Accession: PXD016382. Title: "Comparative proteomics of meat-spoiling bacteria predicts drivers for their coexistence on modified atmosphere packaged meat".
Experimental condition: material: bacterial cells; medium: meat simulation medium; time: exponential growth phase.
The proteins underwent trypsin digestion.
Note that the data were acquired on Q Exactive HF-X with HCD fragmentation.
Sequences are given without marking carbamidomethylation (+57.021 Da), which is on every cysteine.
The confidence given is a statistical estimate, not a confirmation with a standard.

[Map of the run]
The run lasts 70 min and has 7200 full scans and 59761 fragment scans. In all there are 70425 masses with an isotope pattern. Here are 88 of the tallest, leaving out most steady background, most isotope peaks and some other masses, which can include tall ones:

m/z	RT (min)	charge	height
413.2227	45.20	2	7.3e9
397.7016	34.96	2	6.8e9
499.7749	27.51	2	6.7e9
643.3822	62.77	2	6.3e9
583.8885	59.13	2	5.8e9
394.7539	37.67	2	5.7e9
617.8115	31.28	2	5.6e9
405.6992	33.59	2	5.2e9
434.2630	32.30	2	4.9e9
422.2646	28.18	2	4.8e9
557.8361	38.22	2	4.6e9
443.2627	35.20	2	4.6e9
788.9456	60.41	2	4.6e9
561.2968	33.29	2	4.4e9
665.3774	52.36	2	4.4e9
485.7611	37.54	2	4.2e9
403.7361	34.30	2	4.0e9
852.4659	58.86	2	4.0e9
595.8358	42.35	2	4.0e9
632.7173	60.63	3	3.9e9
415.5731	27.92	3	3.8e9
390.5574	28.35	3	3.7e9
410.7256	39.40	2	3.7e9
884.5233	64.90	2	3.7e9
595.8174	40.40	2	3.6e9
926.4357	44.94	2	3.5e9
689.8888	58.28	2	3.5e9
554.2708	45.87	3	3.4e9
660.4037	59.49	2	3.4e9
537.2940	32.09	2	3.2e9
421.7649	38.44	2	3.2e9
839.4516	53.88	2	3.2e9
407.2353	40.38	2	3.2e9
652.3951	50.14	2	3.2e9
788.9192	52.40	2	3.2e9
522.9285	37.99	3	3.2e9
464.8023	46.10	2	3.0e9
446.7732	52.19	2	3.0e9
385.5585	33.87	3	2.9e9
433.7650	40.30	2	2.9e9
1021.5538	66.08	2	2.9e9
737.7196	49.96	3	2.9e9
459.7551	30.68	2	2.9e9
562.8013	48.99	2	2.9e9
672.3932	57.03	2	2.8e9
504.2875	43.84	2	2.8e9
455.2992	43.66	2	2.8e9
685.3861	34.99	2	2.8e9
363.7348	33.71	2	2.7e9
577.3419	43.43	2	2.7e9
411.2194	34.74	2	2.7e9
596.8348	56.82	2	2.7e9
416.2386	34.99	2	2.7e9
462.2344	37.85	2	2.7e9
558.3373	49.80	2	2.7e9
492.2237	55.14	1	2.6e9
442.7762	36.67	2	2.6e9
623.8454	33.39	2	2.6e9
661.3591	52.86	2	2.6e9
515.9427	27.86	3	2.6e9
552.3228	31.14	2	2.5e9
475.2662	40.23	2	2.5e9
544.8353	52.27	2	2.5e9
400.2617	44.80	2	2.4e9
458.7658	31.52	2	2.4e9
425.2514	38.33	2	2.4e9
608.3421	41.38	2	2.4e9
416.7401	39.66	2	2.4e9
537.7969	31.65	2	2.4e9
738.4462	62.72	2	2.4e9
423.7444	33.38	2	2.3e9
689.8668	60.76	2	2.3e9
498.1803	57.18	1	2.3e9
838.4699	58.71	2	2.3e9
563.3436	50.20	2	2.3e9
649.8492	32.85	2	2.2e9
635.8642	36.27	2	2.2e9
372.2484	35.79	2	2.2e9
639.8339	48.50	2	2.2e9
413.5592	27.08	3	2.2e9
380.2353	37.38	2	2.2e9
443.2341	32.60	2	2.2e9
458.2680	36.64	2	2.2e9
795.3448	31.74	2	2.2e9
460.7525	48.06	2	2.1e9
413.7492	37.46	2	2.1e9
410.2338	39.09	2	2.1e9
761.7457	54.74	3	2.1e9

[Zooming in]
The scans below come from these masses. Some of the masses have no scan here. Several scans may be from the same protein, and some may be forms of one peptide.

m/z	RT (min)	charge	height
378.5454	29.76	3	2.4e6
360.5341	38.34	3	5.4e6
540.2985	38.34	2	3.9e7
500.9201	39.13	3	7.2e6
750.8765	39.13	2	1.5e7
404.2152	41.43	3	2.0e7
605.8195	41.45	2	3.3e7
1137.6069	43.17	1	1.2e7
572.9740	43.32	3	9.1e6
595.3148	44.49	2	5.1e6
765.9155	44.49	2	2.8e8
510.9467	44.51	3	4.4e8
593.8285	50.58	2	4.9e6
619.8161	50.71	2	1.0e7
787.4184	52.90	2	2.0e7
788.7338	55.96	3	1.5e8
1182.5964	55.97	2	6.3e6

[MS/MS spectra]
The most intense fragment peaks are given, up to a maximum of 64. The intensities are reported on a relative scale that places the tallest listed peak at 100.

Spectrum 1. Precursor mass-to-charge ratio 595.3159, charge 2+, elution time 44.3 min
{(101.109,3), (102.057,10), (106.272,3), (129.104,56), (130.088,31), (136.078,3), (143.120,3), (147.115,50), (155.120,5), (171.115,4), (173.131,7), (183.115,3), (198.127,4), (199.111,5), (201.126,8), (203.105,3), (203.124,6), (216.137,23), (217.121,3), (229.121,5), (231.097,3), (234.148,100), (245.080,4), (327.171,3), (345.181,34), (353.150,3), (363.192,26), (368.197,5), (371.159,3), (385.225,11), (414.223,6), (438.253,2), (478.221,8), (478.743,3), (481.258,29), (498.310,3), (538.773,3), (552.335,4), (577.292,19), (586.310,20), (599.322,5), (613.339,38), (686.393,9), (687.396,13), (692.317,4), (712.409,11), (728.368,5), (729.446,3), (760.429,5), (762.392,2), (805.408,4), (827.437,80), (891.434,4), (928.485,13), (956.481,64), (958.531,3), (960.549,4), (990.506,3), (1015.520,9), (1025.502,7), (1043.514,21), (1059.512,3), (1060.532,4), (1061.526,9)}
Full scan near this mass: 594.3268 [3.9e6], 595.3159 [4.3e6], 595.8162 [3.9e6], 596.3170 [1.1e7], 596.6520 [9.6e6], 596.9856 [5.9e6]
Peaks accounted for: 147.12 = y1 +K, 234.15 = y2 +S, 363.19 = y3 +E, 478.22 = y4 +D, 577.29 = y5 +V, 692.32 = y6 +D, 805.41 = y7 +L, 481.26 = y8++ +R, 538.77 = y9++ +D, 229.12 = b2 +ID, 385.23 = b3 +R, 498.31 = b4 +L, 613.34 = b5 +D, 712.41 = b6 +V, 827.44 = b7 +D, 414.22 = b7++, 956.48 = b8 +E, 478.74 = b8++, 1043.51 = b9 +S, 129.10 = y1-H2O, 130.09 = y1-NH3, 216.14 = y2-H2O, 217.12 = y2-NH3, 345.18 = y3-H2O, 1059.51 = y9-NH3, 368.20 = b3-NH3, 1025.50 = b9-H2O, 201.13 = a2, 928.49 = a8, 1015.52 = a9, 586.31 = p-H2O++, 245.08 = int. DE, 101.11 = Imm-K, 102.06 = Imm-E
Proposed sequence: IDRLDVDESK
Confidence: 0.99
From: Acyl carrier protein (acpA, A0A1D2KVW7)

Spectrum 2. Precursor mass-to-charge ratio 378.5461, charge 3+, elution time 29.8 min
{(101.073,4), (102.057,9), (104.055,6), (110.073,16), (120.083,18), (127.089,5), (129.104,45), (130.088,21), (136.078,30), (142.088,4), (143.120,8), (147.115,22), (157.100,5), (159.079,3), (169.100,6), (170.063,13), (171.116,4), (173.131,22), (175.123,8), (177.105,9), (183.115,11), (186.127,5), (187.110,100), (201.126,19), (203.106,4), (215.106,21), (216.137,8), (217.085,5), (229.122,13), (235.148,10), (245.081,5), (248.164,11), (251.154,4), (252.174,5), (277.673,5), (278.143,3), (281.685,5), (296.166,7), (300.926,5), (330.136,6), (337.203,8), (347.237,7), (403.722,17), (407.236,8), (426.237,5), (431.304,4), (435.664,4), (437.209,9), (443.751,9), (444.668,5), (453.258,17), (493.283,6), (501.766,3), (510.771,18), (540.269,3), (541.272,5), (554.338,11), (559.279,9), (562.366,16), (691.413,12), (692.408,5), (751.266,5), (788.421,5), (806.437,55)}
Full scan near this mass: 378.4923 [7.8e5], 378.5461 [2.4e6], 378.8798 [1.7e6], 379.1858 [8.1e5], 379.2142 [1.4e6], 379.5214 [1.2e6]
Peaks accounted for: 147.12 = y1 +K, 248.16 = y2 +T, 347.24 = y3 +V, 562.37 = y5 +SK, 281.69 = y5++, 691.41 = y6 +E, 806.44 = y7 +D, 403.72 = y7++, 453.26 = y8++ +V, 510.77 = y9++ +D, 229.12 = b2 +LD, 129.10 = y1-H2O, 130.09 = y1-NH3, 337.20 = y6-H2O++, 788.42 = y7-H2O, 501.77 = y9-H2O++, 201.13 = a2, 330.14 = int. DVD, 102.06 = Imm-E
Proposed sequence: LDVDESKVTK
Confidence: 0.99
From: Acyl carrier protein (acpA, A0A1D2KVW7)

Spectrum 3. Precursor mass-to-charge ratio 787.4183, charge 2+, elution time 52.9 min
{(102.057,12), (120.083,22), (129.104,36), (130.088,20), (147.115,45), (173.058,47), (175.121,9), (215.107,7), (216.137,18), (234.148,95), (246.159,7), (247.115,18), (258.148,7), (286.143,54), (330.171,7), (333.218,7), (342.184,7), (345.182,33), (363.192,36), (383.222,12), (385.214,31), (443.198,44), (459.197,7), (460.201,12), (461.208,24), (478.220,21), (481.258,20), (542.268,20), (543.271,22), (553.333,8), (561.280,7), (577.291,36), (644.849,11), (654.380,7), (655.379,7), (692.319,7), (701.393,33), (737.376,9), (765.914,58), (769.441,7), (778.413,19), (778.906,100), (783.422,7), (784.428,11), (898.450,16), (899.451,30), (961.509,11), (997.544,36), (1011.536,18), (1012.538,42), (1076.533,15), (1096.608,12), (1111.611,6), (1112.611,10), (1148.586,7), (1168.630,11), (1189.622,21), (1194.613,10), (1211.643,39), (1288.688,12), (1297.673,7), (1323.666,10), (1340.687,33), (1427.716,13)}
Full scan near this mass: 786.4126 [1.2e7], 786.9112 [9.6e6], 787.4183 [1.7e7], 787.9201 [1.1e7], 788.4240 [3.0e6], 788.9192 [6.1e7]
Compared with scan 1, this peptide measures about 384.20 Da heavier. Shared peaks include that scan's y1, y2, y3, y4, y5, y6 and y8++. Shifted by that mass: scan 1's b5 to 997.54 (b8 here), b6 to 1096.61 (b9 here), b7 to 1211.64 (b10 here), b8 to 1340.69 (b11 here), b9 to 1427.72 (b12 here).
Peaks accounted for: 147.12 = y1 +K, 234.15 = y2 +S, 363.19 = y3 +E, 478.22 = y4 +D, 577.29 = y5 +V, 692.32 = y6 +D, 961.51 = y8 +RL, 481.26 = y8++, 1076.53 = y9 +D, 1189.62 = y10 +I, 1288.69 = y11 +V, 644.85 = y11++, 701.39 = y12++ +I, 173.06 = b1 +[Carbamyl]-E, 286.14 = b2 +I, 385.21 = b3 +V, 997.54 = b8, 1096.61 = b9 +V, 1211.64 = b10 +D, 1340.69 = b11 +E, 1427.72 = b12 +S, 129.10 = y1-H2O, 130.09 = y1-NH3, 216.14 = y2-H2O, 345.18 = y3-H2O, 1194.61 = b10-NH3, 1323.67 = b11-NH3, 258.15 = a2, 778.41 = p-H2O++, 778.91 = p-NH3++, 215.11 = int. DV, 102.06 = Imm-E
Proposed sequence: [Carbamyl]-EIVIDRLDVDESK
Confidence: 0.90
From: Acyl carrier protein (acpA, A0A1D2KVW7)

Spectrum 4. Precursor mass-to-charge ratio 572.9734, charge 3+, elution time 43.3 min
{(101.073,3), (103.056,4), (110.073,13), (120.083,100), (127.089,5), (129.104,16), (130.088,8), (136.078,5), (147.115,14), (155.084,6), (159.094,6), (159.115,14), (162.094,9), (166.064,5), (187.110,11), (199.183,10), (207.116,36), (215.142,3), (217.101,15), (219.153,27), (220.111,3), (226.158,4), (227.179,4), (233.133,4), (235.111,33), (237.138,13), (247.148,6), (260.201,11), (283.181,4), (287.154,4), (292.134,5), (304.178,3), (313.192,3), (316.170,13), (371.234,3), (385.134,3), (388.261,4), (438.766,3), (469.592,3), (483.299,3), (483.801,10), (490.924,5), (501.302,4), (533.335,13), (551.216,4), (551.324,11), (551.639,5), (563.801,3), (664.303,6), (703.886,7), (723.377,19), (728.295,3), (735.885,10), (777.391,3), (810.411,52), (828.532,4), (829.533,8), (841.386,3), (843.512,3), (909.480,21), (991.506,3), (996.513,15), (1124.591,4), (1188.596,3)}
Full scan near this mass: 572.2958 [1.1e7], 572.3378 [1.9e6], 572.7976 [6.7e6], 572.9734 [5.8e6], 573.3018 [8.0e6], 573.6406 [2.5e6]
Peaks accounted for: 147.12 = y1 +K, 728.30 = y6, 841.39 = y7 +L, 1188.60 = y10 +PIH, 735.89 = y13++ +GPK, 490.92 = y13+++, 247.15 = b2 +FV, 438.77 = b8++, 129.10 = y1-H2O, 130.09 = y1-NH3, 664.30 = y6-CH4SO, 1124.59 = y10-CH4SO, 703.89 = y13-CH4SO++, 777.39 = b14-NH3++, 219.15 = a2, 551.64 = p-CH4SO+++, 283.18 = int. GPK, 110.07 = Imm-H, 120.08 = Imm-F
Proposed sequence: FVGPKPIHLDM[Oxidation]FGDK
Confidence: 0.90
From: Pyruvate carboxylase (CNY62_02285, A0A1D2LTM3)

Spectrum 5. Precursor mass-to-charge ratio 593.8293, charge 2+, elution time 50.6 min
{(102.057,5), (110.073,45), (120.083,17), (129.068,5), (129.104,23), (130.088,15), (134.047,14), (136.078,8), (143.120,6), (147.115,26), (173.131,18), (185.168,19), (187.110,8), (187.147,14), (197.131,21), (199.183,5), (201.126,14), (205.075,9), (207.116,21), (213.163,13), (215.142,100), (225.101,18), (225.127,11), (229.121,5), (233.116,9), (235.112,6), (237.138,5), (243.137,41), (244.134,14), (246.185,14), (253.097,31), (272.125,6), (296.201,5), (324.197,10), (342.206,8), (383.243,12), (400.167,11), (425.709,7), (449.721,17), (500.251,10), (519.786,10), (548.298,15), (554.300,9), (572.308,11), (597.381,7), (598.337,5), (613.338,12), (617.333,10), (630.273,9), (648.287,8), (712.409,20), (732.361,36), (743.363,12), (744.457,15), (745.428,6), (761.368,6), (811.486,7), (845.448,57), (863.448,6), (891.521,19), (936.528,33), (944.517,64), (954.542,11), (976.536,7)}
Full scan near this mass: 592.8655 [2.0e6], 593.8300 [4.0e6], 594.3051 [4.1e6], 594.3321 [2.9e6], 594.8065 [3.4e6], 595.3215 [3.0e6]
Peaks accounted for: 134.05 = y1 +D, 233.12 = y2 +V, 617.33 = y5 +RLD, 732.36 = y6 +D, 845.45 = y7 +I, 944.52 = y8 +V, 243.14 = b2 +EI, 342.21 = b3 +V, 954.54 = b8, 225.13 = b2-H2O, 324.20 = b3-H2O, 936.53 = b8-H2O, 102.06 = a1, 215.14 = a2, 500.25 = int. DRLD
Proposed sequence: EIVIDRLDVD
Confidence: 0.99
From: Acyl carrier protein (acpA, A0A1D2KVW7)

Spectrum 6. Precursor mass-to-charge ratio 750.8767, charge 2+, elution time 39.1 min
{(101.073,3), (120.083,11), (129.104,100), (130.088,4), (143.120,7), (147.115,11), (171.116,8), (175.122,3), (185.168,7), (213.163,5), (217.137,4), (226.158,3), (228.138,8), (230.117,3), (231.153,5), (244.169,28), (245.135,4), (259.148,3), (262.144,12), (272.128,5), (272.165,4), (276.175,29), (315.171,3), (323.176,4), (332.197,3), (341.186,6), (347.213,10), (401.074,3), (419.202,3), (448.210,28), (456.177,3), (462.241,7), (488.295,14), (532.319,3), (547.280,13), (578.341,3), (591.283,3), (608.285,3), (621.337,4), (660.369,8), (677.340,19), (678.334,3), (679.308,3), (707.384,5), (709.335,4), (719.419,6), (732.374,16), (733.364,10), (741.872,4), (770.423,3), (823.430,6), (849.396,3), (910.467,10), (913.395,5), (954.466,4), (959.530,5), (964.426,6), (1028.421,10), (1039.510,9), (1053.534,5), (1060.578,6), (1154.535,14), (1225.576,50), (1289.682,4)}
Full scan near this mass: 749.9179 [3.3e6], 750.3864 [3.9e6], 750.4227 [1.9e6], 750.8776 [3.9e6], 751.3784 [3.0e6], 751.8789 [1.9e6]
Peaks accounted for: 147.12 = y1 +K, 262.14 = y2 +D, 448.21 = y4 +GE, 547.28 = y5 +V, 660.37 = y6 +L, 823.43 = y7 +Y, 910.47 = y8 +S, 1039.51 = y9 +E, 1154.54 = y10 +D, 1225.58 = y11 +A, 677.34 = y12++ +K, 276.18 = b2 +FK, 347.21 = b3 +A, 462.24 = b4 +D, 591.28 = b5 +E, 954.47 = b8 +SYL, 1053.53 = b9 +V, 129.10 = y1-H2O, 130.09 = y1-NH3, 259.15 = b2-NH3, 741.87 = p-H2O++, 315.17 = int. KAD, 120.08 = Imm-F
Proposed sequence: FKADESYLVGEDK
Confidence: 0.99
From: Pyruvate carboxylase (CNY62_02285, A0A1D2LTM3)
Likely interfering peptide: VITQTGEQLGVQTK [z=2] - 213.16 = b2, 532.32 = y5, 959.53 = y9, 1060.58 = y10, 1289.68 = y12

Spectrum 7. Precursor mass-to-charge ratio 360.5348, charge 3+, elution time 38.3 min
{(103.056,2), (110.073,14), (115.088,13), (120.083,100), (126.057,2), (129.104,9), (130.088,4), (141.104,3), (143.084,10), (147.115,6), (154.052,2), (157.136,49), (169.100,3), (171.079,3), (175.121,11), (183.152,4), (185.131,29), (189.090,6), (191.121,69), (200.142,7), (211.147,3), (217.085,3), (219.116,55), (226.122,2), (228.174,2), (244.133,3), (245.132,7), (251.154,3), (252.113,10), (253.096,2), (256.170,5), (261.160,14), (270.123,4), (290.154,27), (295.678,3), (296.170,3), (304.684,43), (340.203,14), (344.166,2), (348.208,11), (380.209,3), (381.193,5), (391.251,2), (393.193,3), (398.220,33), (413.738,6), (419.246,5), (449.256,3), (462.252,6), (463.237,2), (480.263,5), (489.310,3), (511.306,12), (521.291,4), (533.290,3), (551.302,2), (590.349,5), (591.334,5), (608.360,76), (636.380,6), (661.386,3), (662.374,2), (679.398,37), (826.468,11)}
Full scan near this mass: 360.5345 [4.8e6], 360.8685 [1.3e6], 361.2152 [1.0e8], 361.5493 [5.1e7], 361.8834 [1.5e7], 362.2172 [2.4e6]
Peaks accounted for: 147.12 = y1 +K, 489.31 = y4 +DKV, 636.38 = y5 +F, 217.09 = b2 +SE, 130.09 = y1-NH3, 189.09 = a2, 120.08 = Imm-F
Proposed sequence: SENIFDKVK
Confidence: 0.95
From: Acyl carrier protein (acpA, A0A1D2KVW7)

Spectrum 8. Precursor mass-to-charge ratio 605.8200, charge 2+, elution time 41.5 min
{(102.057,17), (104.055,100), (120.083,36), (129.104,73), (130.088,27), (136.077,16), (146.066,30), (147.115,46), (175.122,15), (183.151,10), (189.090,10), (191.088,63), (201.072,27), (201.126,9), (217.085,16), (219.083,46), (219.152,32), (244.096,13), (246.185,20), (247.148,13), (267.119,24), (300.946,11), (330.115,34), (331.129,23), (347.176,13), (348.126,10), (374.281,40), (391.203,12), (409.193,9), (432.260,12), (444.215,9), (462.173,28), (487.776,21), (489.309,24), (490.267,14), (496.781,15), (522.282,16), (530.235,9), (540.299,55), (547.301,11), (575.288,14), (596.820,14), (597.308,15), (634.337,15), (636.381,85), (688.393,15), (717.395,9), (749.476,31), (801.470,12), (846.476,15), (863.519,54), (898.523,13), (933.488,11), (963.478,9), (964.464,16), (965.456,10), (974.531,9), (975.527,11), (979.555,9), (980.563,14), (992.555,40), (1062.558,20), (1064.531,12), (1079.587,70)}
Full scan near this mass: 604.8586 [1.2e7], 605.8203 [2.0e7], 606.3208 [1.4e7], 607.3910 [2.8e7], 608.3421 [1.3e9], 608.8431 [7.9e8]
Compared with scan 7, this peptide measures about 131.04 Da heavier. Shared peaks include scan 7's y1, y4 and y5. Shifted by that mass: scan 7's b2 to 348.13 (b3 here).
Peaks accounted for: 147.12 = y1 +K, 246.19 = y2 +V, 374.28 = y3 +K, 489.31 = y4 +D, 636.38 = y5 +F, 863.52 = y7 +NI, 432.26 = y7++, 992.56 = y8 +E, 496.78 = y8++, 1079.59 = y9 +S, 540.30 = y9++, 219.08 = b2 +MS, 348.13 = b3 +E, 462.17 = b4 +N, 965.46 = b8, 1064.53 = b9 +V, 129.10 = y1-H2O, 130.09 = y1-NH3, 846.48 = y7-NH3, 975.53 = y8-NH3, 487.78 = y8-H2O++, 1062.56 = y9-NH3, 201.07 = b2-H2O, 330.12 = b3-H2O, 191.09 = a2, 597.31 = p-NH3++, 189.09 = int. SE-CO, 217.09 = int. SE, 244.10 = int. EN, 331.13 = int. SEN, 391.20 = int. FDK, 444.22 = int. SENI, 102.06 = Imm-E, 104.06 = Imm-M, 120.08 = Imm-F
Proposed sequence: MSENIFDKVK
Confidence: 0.99
From: Acyl carrier protein (acpA, A0A1D2KVW7)

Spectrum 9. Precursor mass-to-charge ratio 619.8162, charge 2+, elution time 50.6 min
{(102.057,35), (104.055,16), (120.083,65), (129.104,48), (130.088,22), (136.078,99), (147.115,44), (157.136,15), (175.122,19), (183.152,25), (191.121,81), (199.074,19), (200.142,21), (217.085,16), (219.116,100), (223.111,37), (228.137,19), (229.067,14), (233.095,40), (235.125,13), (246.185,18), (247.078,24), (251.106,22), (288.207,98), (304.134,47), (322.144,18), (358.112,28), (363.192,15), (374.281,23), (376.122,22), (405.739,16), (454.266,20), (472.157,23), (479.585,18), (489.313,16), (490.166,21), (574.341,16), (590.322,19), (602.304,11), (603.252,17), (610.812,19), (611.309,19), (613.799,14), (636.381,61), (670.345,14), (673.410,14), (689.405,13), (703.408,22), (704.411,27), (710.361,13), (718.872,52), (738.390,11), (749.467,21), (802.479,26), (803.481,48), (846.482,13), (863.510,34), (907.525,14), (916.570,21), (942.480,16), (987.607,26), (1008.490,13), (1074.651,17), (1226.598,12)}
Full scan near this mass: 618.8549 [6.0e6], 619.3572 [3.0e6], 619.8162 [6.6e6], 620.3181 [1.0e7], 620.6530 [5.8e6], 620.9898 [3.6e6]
Relative to scan 8, this peptide measures about 27.99 Da heavier. Recurring here: that scan's y1, y2, y3, y4, y5 and y7. Shifted by that mass: scan 8's b2 to 247.08, b3 to 376.12, b4 to 490.17.
Peaks accounted for: 147.12 = y1 +K, 246.19 = y2 +V, 374.28 = y3 +K, 489.31 = y4 +D, 636.38 = y5 +F, 749.47 = y6 +I, 863.51 = y7 +N, 247.08 = b2 +[Formyl]-MS, 376.12 = b3 +E, 490.17 = b4 +N, 603.25 = b5 +I, 129.10 = y1-H2O, 130.09 = y1-NH3, 846.48 = y7-NH3, 229.07 = b2-H2O, 358.11 = b3-H2O, 472.16 = b4-H2O, 610.81 = p-H2O++, 611.31 = p-NH3++, 102.06 = Imm-E, 104.06 = Imm-M, 120.08 = Imm-F
Proposed sequence: [Formyl]-MSENIFDKVK
Confidence: 0.65
Could also be: MS[Formyl]ENIFDKVK (0.20)
From: Acyl carrier protein (acpA, A0A1D2KVW7)

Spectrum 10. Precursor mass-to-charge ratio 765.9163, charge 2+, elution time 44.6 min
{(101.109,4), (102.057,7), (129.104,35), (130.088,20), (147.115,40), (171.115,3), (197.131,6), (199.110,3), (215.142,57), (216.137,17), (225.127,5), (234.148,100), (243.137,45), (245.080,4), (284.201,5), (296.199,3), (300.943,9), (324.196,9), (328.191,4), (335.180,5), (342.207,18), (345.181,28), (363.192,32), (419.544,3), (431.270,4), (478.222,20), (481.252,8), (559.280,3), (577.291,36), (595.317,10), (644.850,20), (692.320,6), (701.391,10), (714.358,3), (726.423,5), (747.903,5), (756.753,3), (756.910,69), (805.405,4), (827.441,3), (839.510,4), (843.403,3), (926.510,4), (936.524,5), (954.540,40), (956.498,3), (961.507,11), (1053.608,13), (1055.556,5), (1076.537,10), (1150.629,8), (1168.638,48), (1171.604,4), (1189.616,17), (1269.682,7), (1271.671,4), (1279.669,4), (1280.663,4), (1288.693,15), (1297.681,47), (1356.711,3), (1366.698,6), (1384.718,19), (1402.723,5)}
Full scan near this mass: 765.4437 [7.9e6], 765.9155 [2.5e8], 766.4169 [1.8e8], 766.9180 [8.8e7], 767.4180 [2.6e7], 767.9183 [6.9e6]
Compared with scan 3, this peptide measures about 43.00 Da lighter. Shared peaks include scan 3's y5, y6, y8, y9, y10, y11, y11++ and y12++. Moved by the same mass: scan 3's b2 to 243.14, b3 to 342.21, b8 to 954.54, b9 to 1053.61, b10 to 1168.64.
Peaks accounted for: 147.12 = y1 +K, 234.15 = y2 +S, 363.19 = y3 +E, 478.22 = y4 +D, 577.29 = y5 +V, 692.32 = y6 +D, 805.41 = y7 +L, 961.51 = y8 +R, 1076.54 = y9 +D, 1189.62 = y10 +I, 595.32 = y10++, 1288.69 = y11 +V, 644.85 = y11++, 701.39 = y12++ +I, 243.14 = b2 +EI, 342.21 = b3 +V, 726.42 = b6 +IDR, 839.51 = b7 +L, 954.54 = b8 +D, 1053.61 = b9 +V, 1168.64 = b10 +D, 1297.68 = b11 +E, 1384.72 = b12 +S, 129.10 = y1-H2O, 130.09 = y1-NH3, 216.14 = y2-H2O, 345.18 = y3-H2O, 559.28 = y5-H2O, 1171.60 = y10-H2O, 1271.67 = y11-NH3, 225.13 = b2-H2O, 324.20 = b3-H2O, 936.52 = b8-H2O, 1150.63 = b10-H2O, 1279.67 = b11-H2O, 1280.66 = b11-NH3, 1366.70 = b12-H2O, 102.06 = a1, 215.14 = a2, 1269.68 = a11, 1356.71 = a12, 756.91 = p-H2O++, 245.08 = int. DE, 328.19 = int. VID, 101.11 = Imm-K
Proposed sequence: EIVIDRLDVDESK
Confidence: 0.99
From: Acyl carrier protein (acpA, A0A1D2KVW7)

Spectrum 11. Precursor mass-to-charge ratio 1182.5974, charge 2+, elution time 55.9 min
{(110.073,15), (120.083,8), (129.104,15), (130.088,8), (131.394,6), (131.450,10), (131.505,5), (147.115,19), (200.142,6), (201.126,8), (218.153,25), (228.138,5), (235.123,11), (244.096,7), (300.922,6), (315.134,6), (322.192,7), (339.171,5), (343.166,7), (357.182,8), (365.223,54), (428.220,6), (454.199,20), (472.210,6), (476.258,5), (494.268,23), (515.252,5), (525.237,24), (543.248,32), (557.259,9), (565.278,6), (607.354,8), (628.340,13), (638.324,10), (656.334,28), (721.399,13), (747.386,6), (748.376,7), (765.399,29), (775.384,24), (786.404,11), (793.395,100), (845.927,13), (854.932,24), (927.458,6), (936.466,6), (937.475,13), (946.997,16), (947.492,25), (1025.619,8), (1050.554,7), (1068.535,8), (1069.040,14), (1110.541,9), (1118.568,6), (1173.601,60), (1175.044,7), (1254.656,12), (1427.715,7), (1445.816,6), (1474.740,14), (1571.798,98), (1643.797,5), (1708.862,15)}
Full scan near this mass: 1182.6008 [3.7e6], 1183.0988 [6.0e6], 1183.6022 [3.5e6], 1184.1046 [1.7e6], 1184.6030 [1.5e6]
Peaks accounted for: 147.12 = y1 +K, 218.15 = y2 +A, 365.22 = y3 +F, 494.27 = y4 +E, 607.35 = y5 +L, 721.40 = y6 +N, 937.48 = y8 +SE, 1050.55 = y9 +L, 1254.66 = y11 +GF, 1474.74 = y13 +GY, 1571.80 = y14 +P, 786.40 = y14++, 1708.86 = y15 +H, 854.93 = y15++, 947.00 = y17++ +AI, 1068.54 = y20++ +GAD, 357.18 = b4, 472.21 = b5 +D, 543.25 = b6 +A, 656.33 = b7 +I, 793.40 = b8 +H, 1110.54 = b11 +PGY, 1427.72 = b14 +GFL, 1643.80 = b16 +SE, 129.10 = y1-H2O, 130.09 = y1-NH3, 200.14 = y2-H2O, 476.26 = y4-H2O, 845.93 = y15-H2O++, 339.17 = b4-H2O, 454.20 = b5-H2O, 525.24 = b6-H2O, 638.32 = b7-H2O, 775.38 = b8-H2O, 927.46 = b18-NH3++, 201.13 = a2, 515.25 = a6, 628.34 = a7, 765.40 = a8, 1173.60 = p-H2O++, 228.14 = int. NL, 235.12 = int. HP, 244.10 = int. EN, 315.13 = int. GADA, 322.19 = int. AIH, 343.17 = int. VGAD, 110.07 = Imm-H, 120.08 = Imm-F, 947.49 = y17++ M+1, 1069.04 = y20++ M+1
Proposed sequence: EVGADAIHPGYGFLSENLEFAK
Confidence: 0.99
From: Pyruvate carboxylase (CNY62_02285, A0A1D2LTM3)

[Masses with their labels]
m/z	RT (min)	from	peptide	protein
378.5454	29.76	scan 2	LDVDESKVTK	acpA
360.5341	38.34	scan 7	SENIFDKVK	acpA
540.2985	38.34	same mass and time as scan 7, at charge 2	SENIFDKVK	acpA
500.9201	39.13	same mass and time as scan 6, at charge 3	FKADESYLVGEDK	Pyruvate carboxylase (A0A1D2LTM3)
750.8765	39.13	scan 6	FKADESYLVGEDK	Pyruvate carboxylase (A0A1D2LTM3)
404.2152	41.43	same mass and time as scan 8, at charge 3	MSENIFDKVK	acpA
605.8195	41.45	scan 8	MSENIFDKVK	acpA
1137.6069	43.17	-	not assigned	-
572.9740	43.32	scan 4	FVGPKPIHLDM[Oxidation]FGDK	Pyruvate carboxylase (A0A1D2LTM3)
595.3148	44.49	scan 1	IDRLDVDESK	acpA
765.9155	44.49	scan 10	EIVIDRLDVDESK	acpA
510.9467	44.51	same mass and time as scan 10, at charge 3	EIVIDRLDVDESK	acpA
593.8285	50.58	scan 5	EIVIDRLDVD	acpA
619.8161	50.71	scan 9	[Formyl]-MSENIFDKVK (site uncertain)	acpA
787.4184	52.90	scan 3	[Carbamyl]-EIVIDRLDVDESK	acpA
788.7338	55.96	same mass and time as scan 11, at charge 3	EVGADAIHPGYGFLSENLEFAK	Pyruvate carboxylase (A0A1D2LTM3)
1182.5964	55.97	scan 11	EVGADAIHPGYGFLSENLEFAK	Pyruvate carboxylase (A0A1D2LTM3)

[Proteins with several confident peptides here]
- Scans 1, 2, 3, 5, 7, 8, 9 and 10: 6 peptides of Acyl carrier protein (acpA, A0A1D2KVW7). These scans cover residues 1-26 of its 78 residues.
- Scans 4, 6 and 11: 3 peptides of Pyruvate carboxylase (CNY62_02285, A0A1D2LTM3). These scans cover residues 45-57, 75-96 and 105-119 of its 1144 residues.